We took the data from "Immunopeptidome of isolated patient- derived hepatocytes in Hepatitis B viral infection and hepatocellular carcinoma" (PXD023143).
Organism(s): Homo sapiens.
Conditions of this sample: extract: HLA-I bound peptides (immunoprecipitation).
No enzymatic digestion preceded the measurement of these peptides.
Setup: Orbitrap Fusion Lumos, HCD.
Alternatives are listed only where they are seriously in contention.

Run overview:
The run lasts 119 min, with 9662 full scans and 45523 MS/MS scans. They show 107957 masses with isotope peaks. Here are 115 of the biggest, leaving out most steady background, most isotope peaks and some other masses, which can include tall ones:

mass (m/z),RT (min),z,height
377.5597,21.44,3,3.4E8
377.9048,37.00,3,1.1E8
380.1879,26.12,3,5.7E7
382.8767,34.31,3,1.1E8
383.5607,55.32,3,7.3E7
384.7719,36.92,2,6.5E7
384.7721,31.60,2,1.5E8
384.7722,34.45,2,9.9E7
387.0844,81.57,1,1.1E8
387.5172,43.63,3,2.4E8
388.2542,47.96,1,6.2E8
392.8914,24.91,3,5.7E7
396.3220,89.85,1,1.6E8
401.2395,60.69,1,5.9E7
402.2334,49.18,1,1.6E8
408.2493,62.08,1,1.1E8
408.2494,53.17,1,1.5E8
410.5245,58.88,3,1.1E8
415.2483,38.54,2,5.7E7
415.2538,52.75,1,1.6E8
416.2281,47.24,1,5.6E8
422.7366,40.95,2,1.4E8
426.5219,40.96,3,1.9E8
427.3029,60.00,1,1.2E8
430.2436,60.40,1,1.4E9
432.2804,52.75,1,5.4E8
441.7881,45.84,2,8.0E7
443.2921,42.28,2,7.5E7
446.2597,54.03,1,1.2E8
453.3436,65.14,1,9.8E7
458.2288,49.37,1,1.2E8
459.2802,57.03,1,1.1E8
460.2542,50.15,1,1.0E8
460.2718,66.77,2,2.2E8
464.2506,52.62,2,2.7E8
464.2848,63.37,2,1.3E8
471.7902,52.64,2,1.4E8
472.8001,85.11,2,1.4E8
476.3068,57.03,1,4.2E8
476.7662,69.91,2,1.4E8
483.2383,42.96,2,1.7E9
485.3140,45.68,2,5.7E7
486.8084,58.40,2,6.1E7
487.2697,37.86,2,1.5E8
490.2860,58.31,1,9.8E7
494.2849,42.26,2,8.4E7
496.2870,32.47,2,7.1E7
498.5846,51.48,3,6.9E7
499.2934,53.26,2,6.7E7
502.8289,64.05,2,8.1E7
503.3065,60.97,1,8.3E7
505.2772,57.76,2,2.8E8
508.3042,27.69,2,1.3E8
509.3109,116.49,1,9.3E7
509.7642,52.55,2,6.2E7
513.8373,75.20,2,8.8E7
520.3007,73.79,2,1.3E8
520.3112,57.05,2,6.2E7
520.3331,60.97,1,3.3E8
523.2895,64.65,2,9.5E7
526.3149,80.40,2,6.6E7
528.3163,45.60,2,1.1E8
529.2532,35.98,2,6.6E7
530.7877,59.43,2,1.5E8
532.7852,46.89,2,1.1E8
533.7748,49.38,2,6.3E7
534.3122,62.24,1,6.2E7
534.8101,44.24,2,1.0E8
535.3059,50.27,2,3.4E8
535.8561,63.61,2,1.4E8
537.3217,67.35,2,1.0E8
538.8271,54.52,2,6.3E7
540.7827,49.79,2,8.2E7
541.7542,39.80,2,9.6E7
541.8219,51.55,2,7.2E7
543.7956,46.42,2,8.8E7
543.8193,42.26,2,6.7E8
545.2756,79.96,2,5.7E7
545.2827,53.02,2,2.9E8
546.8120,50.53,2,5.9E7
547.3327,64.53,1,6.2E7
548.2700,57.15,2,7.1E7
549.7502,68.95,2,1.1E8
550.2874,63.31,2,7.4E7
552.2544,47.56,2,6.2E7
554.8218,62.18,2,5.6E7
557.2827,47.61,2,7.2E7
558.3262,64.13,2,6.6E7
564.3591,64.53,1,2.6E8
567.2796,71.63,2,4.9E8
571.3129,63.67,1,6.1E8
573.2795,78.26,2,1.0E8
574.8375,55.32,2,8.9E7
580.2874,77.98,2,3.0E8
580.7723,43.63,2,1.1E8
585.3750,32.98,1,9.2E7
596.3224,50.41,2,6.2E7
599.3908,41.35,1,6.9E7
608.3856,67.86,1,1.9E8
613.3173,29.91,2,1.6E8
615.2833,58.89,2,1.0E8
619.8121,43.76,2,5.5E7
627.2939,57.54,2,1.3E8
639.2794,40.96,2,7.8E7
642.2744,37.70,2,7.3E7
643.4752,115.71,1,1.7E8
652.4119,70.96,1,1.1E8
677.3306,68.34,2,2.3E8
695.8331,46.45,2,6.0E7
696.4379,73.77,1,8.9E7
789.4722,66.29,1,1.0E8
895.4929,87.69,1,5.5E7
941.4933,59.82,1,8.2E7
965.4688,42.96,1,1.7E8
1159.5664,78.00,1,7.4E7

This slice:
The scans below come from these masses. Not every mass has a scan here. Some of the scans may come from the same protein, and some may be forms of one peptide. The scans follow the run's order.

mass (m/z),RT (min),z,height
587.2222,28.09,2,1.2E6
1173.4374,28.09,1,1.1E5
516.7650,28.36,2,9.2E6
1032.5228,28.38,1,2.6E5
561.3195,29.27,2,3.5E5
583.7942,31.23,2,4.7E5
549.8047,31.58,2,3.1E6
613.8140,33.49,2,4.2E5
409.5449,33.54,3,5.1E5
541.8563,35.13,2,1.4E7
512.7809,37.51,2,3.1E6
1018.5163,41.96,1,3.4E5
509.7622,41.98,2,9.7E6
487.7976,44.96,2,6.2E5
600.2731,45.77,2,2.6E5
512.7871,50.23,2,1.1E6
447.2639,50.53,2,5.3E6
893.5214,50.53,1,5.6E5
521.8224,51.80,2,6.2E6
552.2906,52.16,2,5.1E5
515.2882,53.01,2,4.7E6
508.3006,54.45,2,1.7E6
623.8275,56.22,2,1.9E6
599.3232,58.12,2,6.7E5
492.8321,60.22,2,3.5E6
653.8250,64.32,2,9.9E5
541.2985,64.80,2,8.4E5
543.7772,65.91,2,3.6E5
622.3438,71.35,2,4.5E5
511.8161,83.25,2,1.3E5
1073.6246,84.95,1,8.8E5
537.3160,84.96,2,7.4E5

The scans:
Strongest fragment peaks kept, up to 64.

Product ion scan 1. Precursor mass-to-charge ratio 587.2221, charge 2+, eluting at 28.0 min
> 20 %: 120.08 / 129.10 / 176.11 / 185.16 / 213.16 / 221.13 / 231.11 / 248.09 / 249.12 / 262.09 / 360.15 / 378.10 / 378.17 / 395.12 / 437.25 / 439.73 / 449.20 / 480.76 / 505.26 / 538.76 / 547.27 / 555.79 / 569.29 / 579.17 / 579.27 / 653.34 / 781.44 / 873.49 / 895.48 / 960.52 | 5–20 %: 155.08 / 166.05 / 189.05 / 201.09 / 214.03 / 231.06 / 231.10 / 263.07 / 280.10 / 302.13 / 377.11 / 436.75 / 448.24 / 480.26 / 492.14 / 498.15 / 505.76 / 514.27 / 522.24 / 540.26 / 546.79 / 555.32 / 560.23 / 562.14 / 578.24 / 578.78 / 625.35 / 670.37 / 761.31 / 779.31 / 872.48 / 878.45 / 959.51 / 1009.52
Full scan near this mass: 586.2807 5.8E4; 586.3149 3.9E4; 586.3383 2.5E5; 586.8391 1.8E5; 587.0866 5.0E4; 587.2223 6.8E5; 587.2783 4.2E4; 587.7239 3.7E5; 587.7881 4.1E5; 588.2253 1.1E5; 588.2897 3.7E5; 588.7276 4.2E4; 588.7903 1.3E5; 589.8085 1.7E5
Fragment annotation: imm. F = 120.08, a2+ = 221.13, y2-NH3+ = 231.06, b2-H2O+ = 231.11, y2+ = 248.09, b2+ = 249.12, TEA internal = 302.13, b3-H2O+ = 360.15, y3-H2O+ = 377.11, y3-NH3+ = 378.10, b3+ = 378.17, y3+ = 395.12, b4+ = 449.20, y4-NH3+ = 492.14, b5-H2O+ = 560.23, b5+ = 578.24, y5-NH3+ = 579.17, b7-H2O+ = 761.31, b7+ = 779.31
Likeliest peptide: FTEAESNM[Oxidation]ND (firm)

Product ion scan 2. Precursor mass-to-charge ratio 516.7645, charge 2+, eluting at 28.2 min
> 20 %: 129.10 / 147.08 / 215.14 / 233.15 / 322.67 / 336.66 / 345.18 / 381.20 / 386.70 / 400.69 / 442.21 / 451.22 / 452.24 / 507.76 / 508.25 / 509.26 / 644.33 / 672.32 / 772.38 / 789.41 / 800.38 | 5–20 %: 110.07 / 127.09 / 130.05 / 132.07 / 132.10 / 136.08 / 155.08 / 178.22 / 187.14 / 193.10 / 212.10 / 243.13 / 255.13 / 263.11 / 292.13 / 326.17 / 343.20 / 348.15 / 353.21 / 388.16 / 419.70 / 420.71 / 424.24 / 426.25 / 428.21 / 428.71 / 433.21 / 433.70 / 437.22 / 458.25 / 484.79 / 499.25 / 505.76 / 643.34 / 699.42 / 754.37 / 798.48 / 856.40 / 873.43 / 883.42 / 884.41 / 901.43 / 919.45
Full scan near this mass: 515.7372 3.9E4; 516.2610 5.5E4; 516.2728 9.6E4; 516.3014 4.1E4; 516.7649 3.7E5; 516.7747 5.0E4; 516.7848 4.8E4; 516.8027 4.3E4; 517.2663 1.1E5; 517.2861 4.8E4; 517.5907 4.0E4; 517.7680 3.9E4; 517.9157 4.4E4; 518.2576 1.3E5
Fragment annotation: imm. H = 110.07, y1+ = 132.10, imm. Y = 136.08, y2-H2O+ = 215.14, y2+ = 233.15, b5++ = 255.13, YQ internal = 292.13, b6++ = 336.66, y3-H2O+ = 343.20, a3+ = 353.21, b3+ = 381.20, b7++ = 400.69, a4+ = 424.24, b8-H2O++ = 442.21, b8++ = 451.22, b4+ = 452.24, precursor-H2O++ = 507.76, precursor-NH3++ = 508.25, b5+ = 509.26, a6+ = 644.33, b6+ = 672.32, a7+ = 772.38, b7+ = 800.38, a8+ = 873.43, b8-H2O+ = 883.42, b8-NH3+ = 884.41, b8+ = 901.43
Likeliest peptide: RSHAGYQTI (firm)

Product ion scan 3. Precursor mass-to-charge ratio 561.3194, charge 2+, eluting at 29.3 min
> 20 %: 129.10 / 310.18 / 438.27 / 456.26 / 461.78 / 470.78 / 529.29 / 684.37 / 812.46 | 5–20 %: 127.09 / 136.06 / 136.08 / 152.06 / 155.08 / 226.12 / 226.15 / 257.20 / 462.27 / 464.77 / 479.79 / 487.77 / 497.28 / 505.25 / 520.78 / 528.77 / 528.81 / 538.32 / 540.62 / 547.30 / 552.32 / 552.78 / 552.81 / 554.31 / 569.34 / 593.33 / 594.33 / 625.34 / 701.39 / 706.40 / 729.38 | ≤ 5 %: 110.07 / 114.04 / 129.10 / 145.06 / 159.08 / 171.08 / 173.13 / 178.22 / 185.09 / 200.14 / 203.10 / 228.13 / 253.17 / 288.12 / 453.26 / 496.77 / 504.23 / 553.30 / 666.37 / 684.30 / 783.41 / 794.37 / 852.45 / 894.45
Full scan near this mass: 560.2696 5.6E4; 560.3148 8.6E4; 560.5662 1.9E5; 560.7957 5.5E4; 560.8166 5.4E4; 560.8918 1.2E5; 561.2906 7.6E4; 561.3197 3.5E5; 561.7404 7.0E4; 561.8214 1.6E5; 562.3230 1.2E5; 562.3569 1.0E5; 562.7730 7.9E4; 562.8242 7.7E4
Fragment annotation: imm. Y = 136.08, b2-NH3+ = 253.17, KK internal = 257.20, y2+ = 310.18, y3+ = 438.27, b4+ = 456.26, b8-H2O++ = 461.78, b8-NH3++ = 462.27, b8++ = 470.78, precursor-H2O++ = 552.32, y4+ = 553.30, b5+ = 569.34, b6+ = 684.37, b7+ = 812.46, y7+ = 852.45
Likeliest peptide: IRADIDKKY (firm)

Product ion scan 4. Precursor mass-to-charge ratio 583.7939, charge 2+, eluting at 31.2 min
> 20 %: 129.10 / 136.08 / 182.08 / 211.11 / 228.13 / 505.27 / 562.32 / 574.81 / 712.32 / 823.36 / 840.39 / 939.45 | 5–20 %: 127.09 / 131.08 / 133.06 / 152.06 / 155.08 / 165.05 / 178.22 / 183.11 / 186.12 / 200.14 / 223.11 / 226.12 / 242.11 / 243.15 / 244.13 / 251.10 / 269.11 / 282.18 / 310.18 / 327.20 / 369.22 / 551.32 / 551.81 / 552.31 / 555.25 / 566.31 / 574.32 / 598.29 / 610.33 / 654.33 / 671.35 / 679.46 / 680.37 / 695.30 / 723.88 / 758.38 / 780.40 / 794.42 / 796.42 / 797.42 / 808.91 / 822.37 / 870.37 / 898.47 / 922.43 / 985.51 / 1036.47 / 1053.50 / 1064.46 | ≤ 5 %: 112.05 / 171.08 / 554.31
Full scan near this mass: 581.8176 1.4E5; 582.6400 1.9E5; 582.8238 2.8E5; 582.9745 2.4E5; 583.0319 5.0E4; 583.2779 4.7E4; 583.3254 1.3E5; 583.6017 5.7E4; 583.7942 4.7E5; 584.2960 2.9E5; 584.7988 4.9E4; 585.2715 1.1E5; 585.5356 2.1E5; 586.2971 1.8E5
Fragment annotation: imm. Y = 136.08, y1+ = 182.08, a2+ = 200.14, b2-NH3+ = 211.11, b2+ = 228.13, NK internal = 243.15, y2-H2O+ = 251.10, y2+ = 269.11, b3-NH3+ = 310.18, b3+ = 327.20, y5+ = 598.29, b6-NH3+ = 680.37, y6-NH3+ = 695.30, y6+ = 712.32, b7-NH3+ = 794.42, y7-H2O+ = 822.37, y7-NH3+ = 823.36, y7+ = 840.39, b8+ = 898.47, y8-NH3+ = 922.43, y8+ = 939.45, b9+ = 985.51, y9-NH3+ = 1036.47, y9+ = 1053.50
Likeliest peptide: LNVQNKNSSY (firm)

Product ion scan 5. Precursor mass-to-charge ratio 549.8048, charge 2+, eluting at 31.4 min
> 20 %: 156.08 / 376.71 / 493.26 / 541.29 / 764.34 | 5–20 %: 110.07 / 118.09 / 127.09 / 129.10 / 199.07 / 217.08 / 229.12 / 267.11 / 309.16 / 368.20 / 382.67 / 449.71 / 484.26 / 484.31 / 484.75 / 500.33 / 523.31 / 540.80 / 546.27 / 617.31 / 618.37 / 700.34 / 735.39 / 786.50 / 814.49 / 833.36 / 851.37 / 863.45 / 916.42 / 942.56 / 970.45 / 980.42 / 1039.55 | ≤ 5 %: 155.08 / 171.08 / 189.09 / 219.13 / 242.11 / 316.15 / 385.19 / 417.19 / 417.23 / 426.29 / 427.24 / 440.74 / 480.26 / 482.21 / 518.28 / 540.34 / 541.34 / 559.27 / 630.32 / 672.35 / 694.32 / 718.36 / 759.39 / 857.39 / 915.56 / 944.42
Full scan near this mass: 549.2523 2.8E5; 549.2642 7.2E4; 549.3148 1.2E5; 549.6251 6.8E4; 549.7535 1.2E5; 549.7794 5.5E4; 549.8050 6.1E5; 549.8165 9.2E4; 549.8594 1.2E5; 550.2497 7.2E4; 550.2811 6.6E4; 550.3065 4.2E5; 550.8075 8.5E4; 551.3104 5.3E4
Fragment annotation: y2+ = 219.13, b6-NH3++ = 368.20, b6++ = 376.71, b3+ = 426.29, b7++ = 440.74, b8++ = 484.26, b4-NH3+ = 523.31, b4+ = 540.34, precursor-H2O++ = 540.80, precursor-NH3++ = 541.29, y5+ = 559.27, b6-NH3+ = 735.39, b7-NH3+ = 863.45
Likeliest peptide: RLRNPDQSL (good)
Looks chimeric with: KRFSVPVQH, 2+, precursor 549.31. Ions: y1+ = 156.08, y4+ = 480.26, b5+ = 618.37, b7+ = 814.49, b8+ = 942.56

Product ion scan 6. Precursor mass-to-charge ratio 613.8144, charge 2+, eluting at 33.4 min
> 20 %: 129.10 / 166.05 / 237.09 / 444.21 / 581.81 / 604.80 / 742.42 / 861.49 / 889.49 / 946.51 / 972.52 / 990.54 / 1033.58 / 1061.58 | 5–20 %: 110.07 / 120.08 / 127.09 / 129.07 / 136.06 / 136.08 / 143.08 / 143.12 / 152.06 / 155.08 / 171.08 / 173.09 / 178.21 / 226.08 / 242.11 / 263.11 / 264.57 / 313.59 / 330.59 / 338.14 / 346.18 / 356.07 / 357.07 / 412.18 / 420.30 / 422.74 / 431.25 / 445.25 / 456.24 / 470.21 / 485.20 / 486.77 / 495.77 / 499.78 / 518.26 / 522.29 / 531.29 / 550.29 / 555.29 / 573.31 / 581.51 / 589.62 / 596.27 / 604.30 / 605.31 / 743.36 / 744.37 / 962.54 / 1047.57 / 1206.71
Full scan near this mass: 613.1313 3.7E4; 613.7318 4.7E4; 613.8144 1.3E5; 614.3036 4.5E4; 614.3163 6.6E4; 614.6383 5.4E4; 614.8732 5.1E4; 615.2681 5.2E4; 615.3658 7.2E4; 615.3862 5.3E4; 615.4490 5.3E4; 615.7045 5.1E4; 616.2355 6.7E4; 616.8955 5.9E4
Fragment annotation: imm. F = 120.08, y1+ = 166.05, y2-CH4SO+ = 173.09, y2+ = 237.09, y3+ = 338.14, b7++ = 445.25, y4+ = 485.20, b8-H2O++ = 486.77, b8++ = 495.77, b9-H2O++ = 522.29, b9++ = 531.29, precursor-CH4SO++ = 581.81, b6+ = 742.42, a7+ = 861.49, b7+ = 889.49, a8+ = 962.54, b8-H2O+ = 972.52, b8+ = 990.54, a9+ = 1033.58, b9+ = 1061.58
Likeliest peptide: KRISEQFTAM[Oxidation] (good)

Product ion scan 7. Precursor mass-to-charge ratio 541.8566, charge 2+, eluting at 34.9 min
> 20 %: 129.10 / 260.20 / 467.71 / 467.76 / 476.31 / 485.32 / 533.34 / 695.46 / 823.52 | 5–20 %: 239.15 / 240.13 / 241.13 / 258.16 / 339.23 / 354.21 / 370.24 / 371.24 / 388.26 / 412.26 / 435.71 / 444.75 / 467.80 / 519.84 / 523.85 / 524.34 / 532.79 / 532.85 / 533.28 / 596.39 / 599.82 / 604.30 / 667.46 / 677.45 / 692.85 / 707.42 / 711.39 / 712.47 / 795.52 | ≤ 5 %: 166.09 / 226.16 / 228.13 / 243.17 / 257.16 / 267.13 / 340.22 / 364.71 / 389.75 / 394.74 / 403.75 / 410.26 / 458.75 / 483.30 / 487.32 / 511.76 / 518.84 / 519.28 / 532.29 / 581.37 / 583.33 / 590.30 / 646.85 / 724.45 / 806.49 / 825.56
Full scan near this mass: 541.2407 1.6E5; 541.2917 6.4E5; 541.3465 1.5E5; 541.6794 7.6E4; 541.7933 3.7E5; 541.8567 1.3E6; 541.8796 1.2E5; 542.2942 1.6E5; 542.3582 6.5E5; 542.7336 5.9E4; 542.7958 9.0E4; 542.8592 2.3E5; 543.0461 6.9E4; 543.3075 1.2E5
Fragment annotation: PK internal = 226.16, VQ internal = 228.13, b2-NH3+ = 241.13, y2-NH3+ = 243.17, QK internal = 257.16, b2+ = 258.16, y2+ = 260.20, b6-H2O++ = 339.23, b3-NH3+ = 354.21, y3-H2O+ = 370.24, b3+ = 371.24, y3+ = 388.26, b7-NH3++ = 403.75, b7++ = 412.26, b8-NH3++ = 467.80, b8++ = 476.31, y4+ = 487.32, precursor-H2O++ = 532.85, precursor-NH3++ = 533.34, PKVQK internal = 581.37, b5+ = 596.39, a6+ = 667.46, b6-H2O+ = 677.45, b6+ = 695.46, y6+ = 712.47, a7+ = 795.52, b7-NH3+ = 806.49, b7+ = 823.52, y7+ = 825.56
Likeliest peptide: TRIPKVQKL (firm)

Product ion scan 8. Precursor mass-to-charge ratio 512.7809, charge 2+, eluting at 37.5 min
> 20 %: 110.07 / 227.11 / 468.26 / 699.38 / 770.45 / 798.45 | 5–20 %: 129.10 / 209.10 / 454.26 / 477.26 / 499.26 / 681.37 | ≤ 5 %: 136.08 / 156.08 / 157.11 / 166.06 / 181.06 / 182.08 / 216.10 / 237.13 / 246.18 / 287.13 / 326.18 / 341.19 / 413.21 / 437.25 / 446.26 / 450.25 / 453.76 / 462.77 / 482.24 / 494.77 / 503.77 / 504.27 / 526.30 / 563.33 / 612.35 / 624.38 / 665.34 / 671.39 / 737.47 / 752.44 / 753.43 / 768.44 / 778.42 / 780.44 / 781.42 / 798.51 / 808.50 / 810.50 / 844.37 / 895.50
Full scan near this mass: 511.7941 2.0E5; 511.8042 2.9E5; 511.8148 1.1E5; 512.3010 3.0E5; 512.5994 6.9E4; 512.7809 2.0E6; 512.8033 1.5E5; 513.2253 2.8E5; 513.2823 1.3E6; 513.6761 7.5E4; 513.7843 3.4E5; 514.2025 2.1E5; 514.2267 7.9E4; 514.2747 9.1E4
Fragment annotation: imm. H = 110.07, y2-H2O+ = 209.10, y2+ = 227.11, VH internal = 237.13, y3+ = 326.18, b6-H2O++ = 341.19, y4+ = 413.21, LSVH internal = 437.25, b8++ = 468.26, b4-NH3+ = 482.24, b4+ = 499.26, precursor-H2O++ = 503.77, precursor-NH3++ = 504.27, y5+ = 526.30, b5+ = 612.35, a6+ = 671.39, b6-H2O+ = 681.37, b6+ = 699.38, a7+ = 770.45, b7-H2O+ = 780.44, b7-NH3+ = 781.42, b7+ = 798.45
Likeliest peptide: RQVDLSVHA (firm)
Looks chimeric with: SQAIHQLKV, 2+, precursor 512.30. Ions: b2+ = 216.10, y2+ = 246.18, b3+ = 287.13, y5+ = 624.38, b6+ = 665.34, y6+ = 737.47, b7+ = 778.42, y7+ = 808.50

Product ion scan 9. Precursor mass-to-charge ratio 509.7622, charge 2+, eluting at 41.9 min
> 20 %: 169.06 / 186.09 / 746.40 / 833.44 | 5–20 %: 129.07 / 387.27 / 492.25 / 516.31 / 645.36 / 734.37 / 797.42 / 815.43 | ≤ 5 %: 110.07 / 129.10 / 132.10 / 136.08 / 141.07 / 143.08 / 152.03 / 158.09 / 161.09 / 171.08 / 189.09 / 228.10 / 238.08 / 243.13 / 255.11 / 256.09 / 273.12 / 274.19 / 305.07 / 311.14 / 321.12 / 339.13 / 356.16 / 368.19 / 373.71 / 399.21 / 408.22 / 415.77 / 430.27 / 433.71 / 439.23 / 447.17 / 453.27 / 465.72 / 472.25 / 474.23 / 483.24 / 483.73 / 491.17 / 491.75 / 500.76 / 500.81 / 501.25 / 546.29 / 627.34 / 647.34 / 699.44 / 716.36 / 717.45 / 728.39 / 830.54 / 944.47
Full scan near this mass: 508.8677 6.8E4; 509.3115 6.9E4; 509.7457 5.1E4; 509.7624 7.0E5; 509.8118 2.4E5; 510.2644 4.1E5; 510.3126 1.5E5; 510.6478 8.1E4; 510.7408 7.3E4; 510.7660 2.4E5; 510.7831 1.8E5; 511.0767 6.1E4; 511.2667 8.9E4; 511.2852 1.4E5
Fragment annotation: a2+ = 158.09, ST-CO internal = 161.09, b2-NH3+ = 169.06, ST-H2O internal = 171.08, b2+ = 186.09, ST internal = 189.09, EL internal = 243.13, b3-H2O+ = 255.11, b3-NH3+ = 256.09, b3+ = 273.12, y2+ = 274.19, b4-H2O+ = 356.16, y6++ = 373.71, y3+ = 387.27, y7-H2O++ = 408.22, STEE internal = 447.17, y8-H2O++ = 472.25, precursor-H2O++ = 500.76, precursor-NH3++ = 501.25, y4+ = 516.31, y5-H2O+ = 627.34, y5+ = 645.36, y6-H2O+ = 728.39, y6+ = 746.40, y7-H2O+ = 815.43, y7+ = 833.44, y8-NH3+ = 944.47
Likeliest peptide: GQSTEELRV (firm)

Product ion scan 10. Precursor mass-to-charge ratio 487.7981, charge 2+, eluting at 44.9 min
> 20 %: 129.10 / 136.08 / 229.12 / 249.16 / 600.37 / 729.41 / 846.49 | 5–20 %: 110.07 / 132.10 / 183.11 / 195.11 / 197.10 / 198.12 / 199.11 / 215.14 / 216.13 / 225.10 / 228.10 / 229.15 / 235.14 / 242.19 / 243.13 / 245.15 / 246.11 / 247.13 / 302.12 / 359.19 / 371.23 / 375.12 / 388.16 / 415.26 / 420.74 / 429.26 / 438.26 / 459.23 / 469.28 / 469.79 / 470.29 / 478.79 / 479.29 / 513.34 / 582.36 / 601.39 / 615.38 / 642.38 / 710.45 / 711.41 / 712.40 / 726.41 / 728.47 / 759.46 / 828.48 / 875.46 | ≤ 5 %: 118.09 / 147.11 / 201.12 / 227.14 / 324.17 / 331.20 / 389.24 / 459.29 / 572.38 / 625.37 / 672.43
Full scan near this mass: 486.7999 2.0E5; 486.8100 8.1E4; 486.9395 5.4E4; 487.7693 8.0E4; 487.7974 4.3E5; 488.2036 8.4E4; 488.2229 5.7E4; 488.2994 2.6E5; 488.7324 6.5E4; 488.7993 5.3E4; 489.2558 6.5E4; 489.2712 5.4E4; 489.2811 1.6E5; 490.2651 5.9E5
Fragment annotation: y1+ = 118.09, b2-H2O+ = 198.12, b2-NH3+ = 199.11, b2+ = 216.13, SSA-H2O internal = 228.10, y2-H2O+ = 229.12, b5-H2O++ = 235.14, SSA internal = 246.11, y2+ = 247.13, SSAI internal = 359.19, y7-H2O++ = 371.23, b8-NH3++ = 420.74, b8++ = 429.26, b5-H2O+ = 469.28, precursor-H2O++ = 478.79, precursor-NH3++ = 479.29, y5+ = 601.39, b6+ = 615.38, y6+ = 672.43, b7-H2O+ = 710.45, b7+ = 728.47, y7+ = 759.46, y8-H2O+ = 828.48, y8+ = 846.49
Likeliest peptide: KSSAIKLEV (firm)

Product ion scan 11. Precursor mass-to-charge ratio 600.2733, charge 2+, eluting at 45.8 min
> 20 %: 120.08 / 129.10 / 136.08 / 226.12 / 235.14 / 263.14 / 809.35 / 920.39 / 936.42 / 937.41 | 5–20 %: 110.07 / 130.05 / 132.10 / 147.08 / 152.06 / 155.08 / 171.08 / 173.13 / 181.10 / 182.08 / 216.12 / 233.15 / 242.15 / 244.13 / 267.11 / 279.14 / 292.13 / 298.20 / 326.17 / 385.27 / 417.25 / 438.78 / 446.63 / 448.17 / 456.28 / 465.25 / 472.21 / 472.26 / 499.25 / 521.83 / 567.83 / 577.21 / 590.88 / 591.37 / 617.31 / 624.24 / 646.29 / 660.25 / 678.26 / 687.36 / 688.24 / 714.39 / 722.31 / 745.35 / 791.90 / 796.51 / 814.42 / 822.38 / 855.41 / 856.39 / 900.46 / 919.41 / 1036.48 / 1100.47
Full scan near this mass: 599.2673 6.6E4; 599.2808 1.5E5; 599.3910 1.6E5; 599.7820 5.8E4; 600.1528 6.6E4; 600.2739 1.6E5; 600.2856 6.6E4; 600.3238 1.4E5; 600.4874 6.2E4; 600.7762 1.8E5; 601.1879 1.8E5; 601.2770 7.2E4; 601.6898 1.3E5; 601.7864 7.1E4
Fragment annotation: imm. H = 110.07, y1+ = 132.10, imm. Y = 136.08, y2+ = 233.15, a2+ = 235.14, b2+ = 263.14, HE internal = 267.11, YQ internal = 292.13, YM[Oxidation]H internal = 448.17, y4+ = 499.25, YM[Oxidation]HE internal = 577.21, y5+ = 646.29, y6-CH4SO+ = 745.35, y6+ = 809.35, y7-NH3+ = 920.39, y7+ = 937.41, y8-CH4SO+ = 1036.48, y8+ = 1100.47
Likeliest peptide: VYQYM[Oxidation]HETI (firm)

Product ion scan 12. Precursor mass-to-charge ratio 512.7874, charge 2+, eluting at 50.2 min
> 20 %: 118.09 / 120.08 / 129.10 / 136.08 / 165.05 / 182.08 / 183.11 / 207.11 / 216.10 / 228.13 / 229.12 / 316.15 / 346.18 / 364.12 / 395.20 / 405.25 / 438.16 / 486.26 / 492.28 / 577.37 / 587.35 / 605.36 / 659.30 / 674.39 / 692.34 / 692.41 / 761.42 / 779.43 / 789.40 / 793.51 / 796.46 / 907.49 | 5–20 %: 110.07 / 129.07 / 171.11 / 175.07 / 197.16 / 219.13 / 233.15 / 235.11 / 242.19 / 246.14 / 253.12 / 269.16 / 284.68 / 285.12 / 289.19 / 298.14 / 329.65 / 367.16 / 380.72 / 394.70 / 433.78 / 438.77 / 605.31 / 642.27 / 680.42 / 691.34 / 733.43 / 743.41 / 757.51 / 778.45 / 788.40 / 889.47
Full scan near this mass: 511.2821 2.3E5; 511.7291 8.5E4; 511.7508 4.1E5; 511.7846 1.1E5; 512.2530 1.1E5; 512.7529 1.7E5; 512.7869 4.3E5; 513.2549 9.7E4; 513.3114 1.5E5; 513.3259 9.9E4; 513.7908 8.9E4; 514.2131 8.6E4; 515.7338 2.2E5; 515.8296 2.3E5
Fragment annotation: y1+ = 118.09, imm. Y = 136.08, y2-H2O+ = 228.13, y2-NH3+ = 229.12, b2+ = 242.19, y2+ = 246.14, y3-NH3+ = 316.15, b3+ = 405.25, b4+ = 492.28, a5+ = 577.37, b5-H2O+ = 587.35, b5+ = 605.36, b6-H2O+ = 674.39, b6+ = 692.41, b7-H2O+ = 761.42, b7+ = 779.43, b8-H2O+ = 889.47, b8+ = 907.49
Likeliest peptide: KLYSISSQV (firm)

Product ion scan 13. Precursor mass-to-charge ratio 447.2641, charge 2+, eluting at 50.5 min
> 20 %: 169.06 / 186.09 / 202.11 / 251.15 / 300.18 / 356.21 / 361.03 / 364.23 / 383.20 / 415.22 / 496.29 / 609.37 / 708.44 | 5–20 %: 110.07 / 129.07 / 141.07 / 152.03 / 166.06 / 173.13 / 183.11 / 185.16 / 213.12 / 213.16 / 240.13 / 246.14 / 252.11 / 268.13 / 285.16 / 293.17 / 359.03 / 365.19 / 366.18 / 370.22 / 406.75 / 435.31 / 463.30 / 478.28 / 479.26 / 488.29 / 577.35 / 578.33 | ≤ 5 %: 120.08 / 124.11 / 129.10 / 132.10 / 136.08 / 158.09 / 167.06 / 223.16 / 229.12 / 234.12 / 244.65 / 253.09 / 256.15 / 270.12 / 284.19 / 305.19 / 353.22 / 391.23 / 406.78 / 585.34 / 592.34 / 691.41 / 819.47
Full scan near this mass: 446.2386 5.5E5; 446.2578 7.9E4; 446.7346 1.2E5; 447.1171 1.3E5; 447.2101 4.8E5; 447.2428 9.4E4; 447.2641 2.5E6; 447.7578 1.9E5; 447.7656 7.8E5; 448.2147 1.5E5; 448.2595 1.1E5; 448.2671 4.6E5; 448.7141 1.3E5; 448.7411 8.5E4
Fragment annotation: imm. H = 110.07, y1+ = 132.10, a2+ = 158.09, b2-NH3+ = 169.06, VI-CO internal = 185.16, b2+ = 186.09, VI internal = 213.16, IH-CO internal = 223.16, y2-NH3+ = 229.12, y4-NH3++ = 240.13, y2+ = 246.14, IH internal = 251.15, HN internal = 252.11, b3-NH3+ = 268.13, b3+ = 285.16, y5++ = 305.19, IIH internal = 364.23, y3-H2O+ = 365.19, y3-NH3+ = 366.18, y3+ = 383.20, VIIH internal = 463.30, y4-H2O+ = 478.28, y4-NH3+ = 479.26, y4+ = 496.29, y5-NH3+ = 592.34, y5+ = 609.37, y6-NH3+ = 691.41, y6+ = 708.44, y7-NH3+ = 819.47
Likeliest peptide: GQVIIHNI (firm)

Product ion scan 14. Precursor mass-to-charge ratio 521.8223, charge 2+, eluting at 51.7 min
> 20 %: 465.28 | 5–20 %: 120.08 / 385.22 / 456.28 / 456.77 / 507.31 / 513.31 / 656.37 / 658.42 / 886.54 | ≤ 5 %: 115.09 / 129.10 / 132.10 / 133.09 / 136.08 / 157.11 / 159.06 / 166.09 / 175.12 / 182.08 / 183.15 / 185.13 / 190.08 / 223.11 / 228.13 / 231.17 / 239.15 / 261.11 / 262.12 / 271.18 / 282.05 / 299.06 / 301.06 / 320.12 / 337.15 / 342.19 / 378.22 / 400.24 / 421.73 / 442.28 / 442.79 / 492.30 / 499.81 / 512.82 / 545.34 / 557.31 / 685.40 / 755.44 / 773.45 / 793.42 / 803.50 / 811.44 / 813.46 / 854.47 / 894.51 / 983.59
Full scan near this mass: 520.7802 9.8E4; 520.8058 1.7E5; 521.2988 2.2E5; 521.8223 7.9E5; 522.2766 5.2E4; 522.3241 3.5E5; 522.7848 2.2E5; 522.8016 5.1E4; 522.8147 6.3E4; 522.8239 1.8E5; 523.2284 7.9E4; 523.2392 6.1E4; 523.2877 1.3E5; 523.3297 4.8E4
Fragment annotation: no ion series assigned
Likeliest peptide: no peptide assigned

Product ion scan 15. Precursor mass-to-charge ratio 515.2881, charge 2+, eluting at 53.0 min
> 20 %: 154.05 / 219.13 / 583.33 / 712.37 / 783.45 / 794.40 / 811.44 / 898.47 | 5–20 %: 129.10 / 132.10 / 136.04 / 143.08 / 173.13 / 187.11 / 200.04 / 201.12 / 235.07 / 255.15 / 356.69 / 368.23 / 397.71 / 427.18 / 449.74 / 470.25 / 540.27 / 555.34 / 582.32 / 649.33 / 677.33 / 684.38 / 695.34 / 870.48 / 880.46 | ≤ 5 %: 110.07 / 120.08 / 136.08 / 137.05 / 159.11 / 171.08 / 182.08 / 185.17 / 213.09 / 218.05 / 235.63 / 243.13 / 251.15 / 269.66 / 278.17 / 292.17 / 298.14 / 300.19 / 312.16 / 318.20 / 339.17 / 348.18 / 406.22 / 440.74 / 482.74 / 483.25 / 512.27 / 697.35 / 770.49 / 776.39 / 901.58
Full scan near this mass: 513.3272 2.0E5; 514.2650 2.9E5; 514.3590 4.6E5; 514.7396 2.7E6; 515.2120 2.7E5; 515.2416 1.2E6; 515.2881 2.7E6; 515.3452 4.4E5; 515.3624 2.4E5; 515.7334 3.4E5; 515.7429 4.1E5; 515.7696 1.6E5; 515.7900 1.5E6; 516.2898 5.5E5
Fragment annotation: y1+ = 132.10, VS-CO internal = 159.11, VS internal = 187.11, y2-H2O+ = 201.12, y2+ = 219.13, b4++ = 235.63, IE internal = 243.13, b5++ = 292.17, y3-H2O+ = 300.19, y3+ = 318.20, b6-NH3++ = 348.18, b6++ = 356.69, b7++ = 406.22, b8-H2O++ = 440.74, b8++ = 449.74, b4+ = 470.25, a5+ = 555.34, b5+ = 583.33, a6+ = 684.38, b6-NH3+ = 695.34, b6+ = 712.37, a7+ = 783.45, b7+ = 811.44, a8+ = 870.48, b8-H2O+ = 880.46, b8+ = 898.47
Likeliest peptide: RQGQIEVSI (firm)
Looks chimeric with: SM[Oxidation]PDVDLHV, 2+, precursor 514.74. Ions: b2+ = 235.07, y2+ = 255.15, y3+ = 368.23, y4+ = 483.25, y5+ = 582.32, y6+ = 697.35, y7+ = 794.40

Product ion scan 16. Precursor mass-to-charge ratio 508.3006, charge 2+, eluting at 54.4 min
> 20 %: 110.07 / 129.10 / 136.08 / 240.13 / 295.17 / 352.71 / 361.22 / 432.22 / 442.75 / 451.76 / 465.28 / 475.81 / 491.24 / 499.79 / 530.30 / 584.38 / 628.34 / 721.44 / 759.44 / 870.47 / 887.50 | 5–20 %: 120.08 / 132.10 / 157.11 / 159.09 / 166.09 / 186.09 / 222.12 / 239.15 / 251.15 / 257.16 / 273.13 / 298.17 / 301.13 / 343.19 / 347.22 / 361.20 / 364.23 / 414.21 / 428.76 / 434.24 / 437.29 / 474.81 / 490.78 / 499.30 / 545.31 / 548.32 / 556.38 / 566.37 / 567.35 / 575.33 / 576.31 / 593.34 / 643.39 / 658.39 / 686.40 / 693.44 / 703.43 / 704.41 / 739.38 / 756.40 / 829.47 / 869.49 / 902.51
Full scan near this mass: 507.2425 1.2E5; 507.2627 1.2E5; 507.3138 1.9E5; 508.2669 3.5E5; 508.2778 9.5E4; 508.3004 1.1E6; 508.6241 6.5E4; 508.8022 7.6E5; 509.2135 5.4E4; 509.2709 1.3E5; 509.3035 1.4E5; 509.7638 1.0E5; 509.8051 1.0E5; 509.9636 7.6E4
Fragment annotation: imm. H = 110.07, y1+ = 132.10, imm. Y = 136.08, b2-H2O+ = 239.15, b2-NH3+ = 240.13, LH internal = 251.15, b2+ = 257.16, HY-CO internal = 273.13, y2+ = 295.17, HY internal = 301.13, b6-NH3++ = 352.71, b6++ = 361.22, LLH internal = 364.23, y3-H2O+ = 414.21, y3+ = 432.22, b7-NH3++ = 434.24, b7++ = 442.75, TLLH internal = 465.28, precursor-H2O++ = 499.30, precursor-NH3++ = 499.79, y4+ = 545.31, a5+ = 556.38, b5-H2O+ = 566.37, b5-NH3+ = 567.35, b5+ = 584.38, y5+ = 658.39, a6+ = 693.44, b6-H2O+ = 703.43, b6-NH3+ = 704.41, b6+ = 721.44, y6+ = 759.44, y7-H2O+ = 869.49, y7-NH3+ = 870.47, y7+ = 887.50
Likeliest peptide: KQTLLHYI (fair); KQTLLHYL (speculative)

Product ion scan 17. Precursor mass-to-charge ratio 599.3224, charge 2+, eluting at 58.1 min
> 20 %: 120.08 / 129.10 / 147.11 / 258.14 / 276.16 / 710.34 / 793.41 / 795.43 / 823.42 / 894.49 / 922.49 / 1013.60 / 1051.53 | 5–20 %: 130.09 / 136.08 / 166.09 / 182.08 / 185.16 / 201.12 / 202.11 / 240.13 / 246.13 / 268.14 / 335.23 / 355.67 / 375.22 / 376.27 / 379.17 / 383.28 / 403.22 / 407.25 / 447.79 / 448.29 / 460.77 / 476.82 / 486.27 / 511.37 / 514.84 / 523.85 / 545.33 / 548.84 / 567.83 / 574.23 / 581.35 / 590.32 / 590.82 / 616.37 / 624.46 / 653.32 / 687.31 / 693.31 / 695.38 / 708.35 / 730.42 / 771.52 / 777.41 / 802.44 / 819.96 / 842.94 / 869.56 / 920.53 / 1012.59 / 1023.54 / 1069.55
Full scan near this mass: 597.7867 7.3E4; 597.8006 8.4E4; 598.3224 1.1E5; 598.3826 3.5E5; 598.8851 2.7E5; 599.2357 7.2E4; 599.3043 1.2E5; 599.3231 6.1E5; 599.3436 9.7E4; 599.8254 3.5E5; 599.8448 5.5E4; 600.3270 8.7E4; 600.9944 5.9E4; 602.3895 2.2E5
Fragment annotation: y1-H2O+ = 129.10, y1-NH3+ = 130.09, y1+ = 147.11, y2-H2O+ = 258.14, b2+ = 268.14, y2+ = 276.16, b6++ = 355.67, y3+ = 375.22, b3-NH3+ = 379.17, y5+ = 545.33, precursor-H2O++ = 590.32, y6+ = 616.37, b5+ = 653.32, b6-NH3+ = 693.31, b6+ = 710.34, a7+ = 795.43, y7+ = 802.44, b7+ = 823.42, a8+ = 894.49, b8+ = 922.49, a9+ = 1023.54, b9+ = 1051.53
Likeliest peptide: [Gln->pyro-Glu]-QRQWAGLVEK (firm)

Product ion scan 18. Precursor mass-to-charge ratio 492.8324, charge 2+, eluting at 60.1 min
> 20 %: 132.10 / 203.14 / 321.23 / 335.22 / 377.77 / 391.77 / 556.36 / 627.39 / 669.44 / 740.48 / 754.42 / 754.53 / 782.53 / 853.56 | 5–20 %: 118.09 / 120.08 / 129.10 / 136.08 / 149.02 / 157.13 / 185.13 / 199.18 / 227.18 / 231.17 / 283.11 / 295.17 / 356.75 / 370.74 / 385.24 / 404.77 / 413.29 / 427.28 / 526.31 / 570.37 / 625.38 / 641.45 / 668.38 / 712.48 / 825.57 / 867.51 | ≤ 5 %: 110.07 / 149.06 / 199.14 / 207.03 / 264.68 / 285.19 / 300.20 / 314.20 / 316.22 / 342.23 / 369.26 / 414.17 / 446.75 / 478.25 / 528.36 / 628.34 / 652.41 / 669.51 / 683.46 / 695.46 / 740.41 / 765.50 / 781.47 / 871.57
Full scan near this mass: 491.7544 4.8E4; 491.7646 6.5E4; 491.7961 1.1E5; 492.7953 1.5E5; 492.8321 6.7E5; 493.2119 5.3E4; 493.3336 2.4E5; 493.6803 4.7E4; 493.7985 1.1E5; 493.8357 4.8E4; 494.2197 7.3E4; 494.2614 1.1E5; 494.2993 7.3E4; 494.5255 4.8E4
Fragment annotation: y1+ = 132.10, y2-H2O+ = 185.13, LL-CO internal = 199.18, y2+ = 203.14, LL internal = 227.18, y3+ = 316.22, b6++ = 335.22, b7++ = 391.77, b8++ = 427.28, a5+ = 528.36, b5+ = 556.36, a6+ = 641.45, b6-NH3+ = 652.41, b6+ = 669.44, a7+ = 754.53, b7-NH3+ = 765.50, b7+ = 782.53, a8+ = 825.57, b8+ = 853.56
Likeliest peptide: KRTAVLLAL (firm)

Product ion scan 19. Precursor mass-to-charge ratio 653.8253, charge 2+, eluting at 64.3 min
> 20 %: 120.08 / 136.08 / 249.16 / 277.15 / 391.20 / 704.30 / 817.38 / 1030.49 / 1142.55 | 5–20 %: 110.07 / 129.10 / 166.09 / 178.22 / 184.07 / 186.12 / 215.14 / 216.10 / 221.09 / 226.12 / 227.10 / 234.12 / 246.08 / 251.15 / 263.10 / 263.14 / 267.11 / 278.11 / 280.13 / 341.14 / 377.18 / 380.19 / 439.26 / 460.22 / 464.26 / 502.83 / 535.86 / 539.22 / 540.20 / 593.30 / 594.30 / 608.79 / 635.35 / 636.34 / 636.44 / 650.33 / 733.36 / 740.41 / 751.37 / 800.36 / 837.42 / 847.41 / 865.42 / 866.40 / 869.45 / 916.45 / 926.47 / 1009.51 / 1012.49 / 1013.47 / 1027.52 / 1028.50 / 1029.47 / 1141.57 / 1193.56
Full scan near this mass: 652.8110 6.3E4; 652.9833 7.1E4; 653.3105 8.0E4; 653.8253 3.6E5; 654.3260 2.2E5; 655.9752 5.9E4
Fragment annotation: imm. H = 110.07, imm. F = 120.08, imm. Y = 136.08, y1+ = 166.09, TN internal = 216.10, a2+ = 249.16, LH internal = 251.15, y2-NH3+ = 263.10, HE internal = 267.11, b2+ = 277.15, YN internal = 278.11, y2+ = 280.13, YNV internal = 377.18, LHE internal = 380.19, b3+ = 391.20, NVLH internal = 464.26, y6+ = 704.30, b6+ = 740.41, y7-NH3+ = 800.36, y7+ = 817.38, b7+ = 869.45, y8+ = 916.45, b8+ = 926.47, b9-H2O+ = 1009.51, y9-H2O+ = 1012.49, y9-NH3+ = 1013.47, b9+ = 1027.52, y9+ = 1030.49, b10+ = 1141.57, y10+ = 1193.56
Likeliest peptide: LYNVLHEGTNF (firm)

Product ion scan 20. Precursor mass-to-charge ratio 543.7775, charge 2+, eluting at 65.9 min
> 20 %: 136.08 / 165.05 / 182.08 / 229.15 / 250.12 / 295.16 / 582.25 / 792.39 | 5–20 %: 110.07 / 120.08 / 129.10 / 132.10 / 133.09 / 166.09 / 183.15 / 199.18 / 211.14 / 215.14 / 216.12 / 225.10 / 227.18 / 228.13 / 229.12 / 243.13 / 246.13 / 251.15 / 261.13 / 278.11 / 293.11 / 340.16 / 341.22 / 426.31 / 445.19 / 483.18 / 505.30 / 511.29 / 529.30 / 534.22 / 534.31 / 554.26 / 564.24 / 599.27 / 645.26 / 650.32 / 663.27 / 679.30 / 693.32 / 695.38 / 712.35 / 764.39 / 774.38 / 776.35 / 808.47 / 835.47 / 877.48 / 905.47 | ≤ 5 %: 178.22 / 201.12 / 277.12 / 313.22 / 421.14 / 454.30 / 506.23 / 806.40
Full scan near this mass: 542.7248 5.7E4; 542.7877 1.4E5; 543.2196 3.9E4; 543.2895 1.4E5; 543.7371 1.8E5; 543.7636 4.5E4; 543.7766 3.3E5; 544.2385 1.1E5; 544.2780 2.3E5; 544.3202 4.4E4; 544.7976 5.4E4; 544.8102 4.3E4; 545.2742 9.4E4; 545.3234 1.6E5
Fragment annotation: imm. H = 110.07, imm. Y = 136.08, y1+ = 182.08, PL-CO internal = 183.15, LL-CO internal = 199.18, EV-CO internal = 201.12, PL internal = 211.14, b2+ = 225.10, LL internal = 227.18, EV internal = 229.12, y2+ = 295.16, b6++ = 340.16, SEEV internal = 445.19, b4+ = 483.18, y4+ = 505.30, a5+ = 554.26, b5-H2O+ = 564.24, b5+ = 582.25, b6+ = 679.30, a7+ = 764.39, b7-H2O+ = 774.38, b7+ = 792.39, a8+ = 877.48, b8+ = 905.47
Likeliest peptide: HSEEVPLLY (firm)

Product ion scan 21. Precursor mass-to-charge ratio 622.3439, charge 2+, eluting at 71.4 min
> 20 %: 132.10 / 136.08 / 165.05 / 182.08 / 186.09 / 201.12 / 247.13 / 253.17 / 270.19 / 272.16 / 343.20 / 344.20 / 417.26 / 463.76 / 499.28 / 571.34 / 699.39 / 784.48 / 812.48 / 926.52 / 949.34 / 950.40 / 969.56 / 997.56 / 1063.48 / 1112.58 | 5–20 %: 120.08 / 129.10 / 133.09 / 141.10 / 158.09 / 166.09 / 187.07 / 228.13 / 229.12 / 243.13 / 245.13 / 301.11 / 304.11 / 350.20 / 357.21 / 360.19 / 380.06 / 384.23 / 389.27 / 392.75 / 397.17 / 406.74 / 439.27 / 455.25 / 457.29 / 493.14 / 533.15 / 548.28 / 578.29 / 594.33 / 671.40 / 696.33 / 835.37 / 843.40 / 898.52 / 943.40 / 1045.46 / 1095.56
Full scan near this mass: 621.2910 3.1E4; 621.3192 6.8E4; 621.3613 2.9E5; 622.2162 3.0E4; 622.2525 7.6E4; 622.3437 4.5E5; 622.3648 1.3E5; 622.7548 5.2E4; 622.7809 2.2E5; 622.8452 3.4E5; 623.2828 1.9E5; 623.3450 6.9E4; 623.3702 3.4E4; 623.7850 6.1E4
Fragment annotation: imm. F = 120.08, y1+ = 132.10, GQ-CO internal = 158.09, GQ internal = 186.09, AD internal = 187.07, LN internal = 228.13, y2-H2O+ = 229.12, FP internal = 245.13, y2+ = 247.13, b2-NH3+ = 253.17, b2+ = 270.19, NAD internal = 301.11, b6++ = 350.20, a3+ = 389.27, b7++ = 406.74, b3+ = 417.26, b8-NH3++ = 455.25, b8++ = 463.76, b9++ = 499.28, b10-NH3++ = 548.28, b5+ = 571.34, a6+ = 671.40, b6+ = 699.39, a7+ = 784.48, b7+ = 812.48, a8+ = 898.52, b8+ = 926.52, a9+ = 969.56, b9+ = 997.56, b10-NH3+ = 1095.56, b10+ = 1112.58
Likeliest peptide: LRFPGQLNADL (firm)

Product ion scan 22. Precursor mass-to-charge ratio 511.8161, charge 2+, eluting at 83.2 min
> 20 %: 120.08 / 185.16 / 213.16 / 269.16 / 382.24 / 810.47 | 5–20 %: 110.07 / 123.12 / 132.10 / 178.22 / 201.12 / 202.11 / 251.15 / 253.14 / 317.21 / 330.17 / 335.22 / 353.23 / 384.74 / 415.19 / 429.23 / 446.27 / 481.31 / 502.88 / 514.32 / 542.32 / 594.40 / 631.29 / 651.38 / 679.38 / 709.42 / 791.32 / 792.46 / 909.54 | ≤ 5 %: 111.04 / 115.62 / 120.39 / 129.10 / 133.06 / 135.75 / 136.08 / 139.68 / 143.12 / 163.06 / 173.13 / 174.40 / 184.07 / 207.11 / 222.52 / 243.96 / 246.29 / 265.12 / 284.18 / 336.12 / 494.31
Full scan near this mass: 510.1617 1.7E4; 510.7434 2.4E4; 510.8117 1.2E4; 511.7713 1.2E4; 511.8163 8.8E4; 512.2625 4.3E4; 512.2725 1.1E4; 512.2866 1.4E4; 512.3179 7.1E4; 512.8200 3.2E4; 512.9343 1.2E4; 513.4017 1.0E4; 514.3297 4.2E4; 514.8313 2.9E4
Fragment annotation: imm. H = 110.07, y1+ = 132.10, VT-CO internal = 173.13, a2+ = 185.16, VT internal = 201.12, b2+ = 213.16, y2-H2O+ = 251.15, y2+ = 269.16, TDL internal = 330.17, y3+ = 382.24, b4+ = 429.23, b8++ = 446.27, y4+ = 481.31, a5+ = 514.32, b5+ = 542.32, y5+ = 594.40, y6+ = 709.42, y7-H2O+ = 792.46, y7+ = 810.47, y8+ = 909.54
Likeliest peptide: LVTDLVLHI (firm)

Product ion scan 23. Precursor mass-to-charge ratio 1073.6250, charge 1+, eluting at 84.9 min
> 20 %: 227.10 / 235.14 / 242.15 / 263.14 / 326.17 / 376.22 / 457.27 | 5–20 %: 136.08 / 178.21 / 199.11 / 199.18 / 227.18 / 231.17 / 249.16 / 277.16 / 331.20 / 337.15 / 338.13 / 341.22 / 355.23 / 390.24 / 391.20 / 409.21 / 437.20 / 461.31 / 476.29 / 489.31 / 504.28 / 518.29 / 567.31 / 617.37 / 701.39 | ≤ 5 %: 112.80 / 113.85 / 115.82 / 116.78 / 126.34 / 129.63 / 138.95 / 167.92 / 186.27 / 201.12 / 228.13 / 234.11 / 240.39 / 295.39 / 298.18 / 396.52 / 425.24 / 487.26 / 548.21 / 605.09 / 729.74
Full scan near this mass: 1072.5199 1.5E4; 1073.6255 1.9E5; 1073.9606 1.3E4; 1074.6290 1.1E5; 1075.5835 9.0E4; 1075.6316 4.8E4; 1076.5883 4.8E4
Fragment annotation: imm. Y = 136.08, PE-CO internal = 199.11, IL-CO internal = 199.18, PE internal = 227.10, IL internal = 227.18, y2+ = 231.17, a2+ = 235.14, LQ internal = 242.15, YI-CO internal = 249.16, b2+ = 263.14, YI internal = 277.16, PEV internal = 326.17, ILQ internal = 355.23, b3+ = 376.22, YIL internal = 390.24, y4+ = 457.27, a4+ = 461.31, b4+ = 489.31, YILQ internal = 518.29, y5-H2O+ = 567.31, b5+ = 617.37
Likeliest peptide: VYILQPEVI (firm)

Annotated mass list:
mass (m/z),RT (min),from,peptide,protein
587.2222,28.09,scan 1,FTEAESNM[Oxidation]ND,TUBB (or a close relative)
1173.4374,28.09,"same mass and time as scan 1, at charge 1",FTEAESNM[Oxidation]ND,TUBB (or a close relative)
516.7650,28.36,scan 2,RSHAGYQTI,LAMP1
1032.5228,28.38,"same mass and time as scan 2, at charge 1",RSHAGYQTI,LAMP1
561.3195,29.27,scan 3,IRADIDKKY,LAMP1
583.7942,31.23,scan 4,LNVQNKNSSY,TUBB (or a close relative)
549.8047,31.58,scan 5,RLRNPDQSL,ABCD1
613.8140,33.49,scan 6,KRISEQFTAM[Oxidation],TUBB (or a close relative)
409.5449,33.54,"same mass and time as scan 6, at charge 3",KRISEQFTAM[Oxidation],TUBB (or a close relative)
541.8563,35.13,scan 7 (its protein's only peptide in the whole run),TRIPKVQKL,HSPA1A (or a close relative) (rests on one peptide)
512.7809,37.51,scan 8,RQVDLSVHA,DTX3L
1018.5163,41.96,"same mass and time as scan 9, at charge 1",GQSTEELRV,APOE
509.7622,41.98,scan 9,GQSTEELRV,APOE
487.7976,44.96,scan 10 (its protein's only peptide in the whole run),KSSAIKLEV,UGT2B15 (or a close relative) (rests on one peptide)
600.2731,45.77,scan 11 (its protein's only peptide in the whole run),VYQYM[Oxidation]HETI,LIN7A (rests on one peptide)
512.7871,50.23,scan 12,KLYSISSQV,IL16
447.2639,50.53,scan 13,GQVIIHNI,WDR36
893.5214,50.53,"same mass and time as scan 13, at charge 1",GQVIIHNI,WDR36
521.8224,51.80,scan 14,unassigned,-
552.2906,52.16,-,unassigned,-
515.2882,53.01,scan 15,RQGQIEVSI,HIPK1 (or a close relative)
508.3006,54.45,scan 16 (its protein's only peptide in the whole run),KQTLLHYI (I or L uncertain),FMNL2 (or a close relative) (rests on one peptide)
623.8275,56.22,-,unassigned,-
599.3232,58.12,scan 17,[Gln->pyro-Glu]-QRQWAGLVEK,APOE
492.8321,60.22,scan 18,KRTAVLLAL,ABCD1
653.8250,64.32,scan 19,LYNVLHEGTNF,ILK
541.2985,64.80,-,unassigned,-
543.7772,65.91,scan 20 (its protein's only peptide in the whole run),HSEEVPLLY,B3GALT4 (rests on one peptide)
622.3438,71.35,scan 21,LRFPGQLNADL,TUBB (or a close relative)
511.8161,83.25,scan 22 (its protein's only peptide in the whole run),LVTDLVLHI,DHX30 (rests on one peptide)
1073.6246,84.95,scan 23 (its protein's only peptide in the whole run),VYILQPEVI,CPLANE1 (rests on one peptide)
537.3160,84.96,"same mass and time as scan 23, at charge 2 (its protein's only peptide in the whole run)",VYILQPEVI,CPLANE1 (rests on one peptide)

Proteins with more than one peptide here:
- Scans 1, 4, 6 and 21: 4 peptides of Tubulin beta chain (TUBB, P07437). These scans cover residues 240-250, 331-340, 379-388 and 408-417 of its 444 residues. Each could also come from a close relative.
- Scans 2 and 3: 2 peptides of Lysosome-associated membrane glycoprotein 1 (LAMP1, P11279). These scans cover residues 145-153 and 409-417 of its 417 residues.
- Scans 5 and 18: 2 peptides of ATP-binding cassette sub-family D member 1 (ABCD1, P33897). These scans cover residues 16-24 and 189-197 of its 745 residues.
- Scans 9 and 17: 2 peptides of Apolipoprotein E (APOE, P02649). These scans cover residues 145-153 and 291-300 of its 317 residues.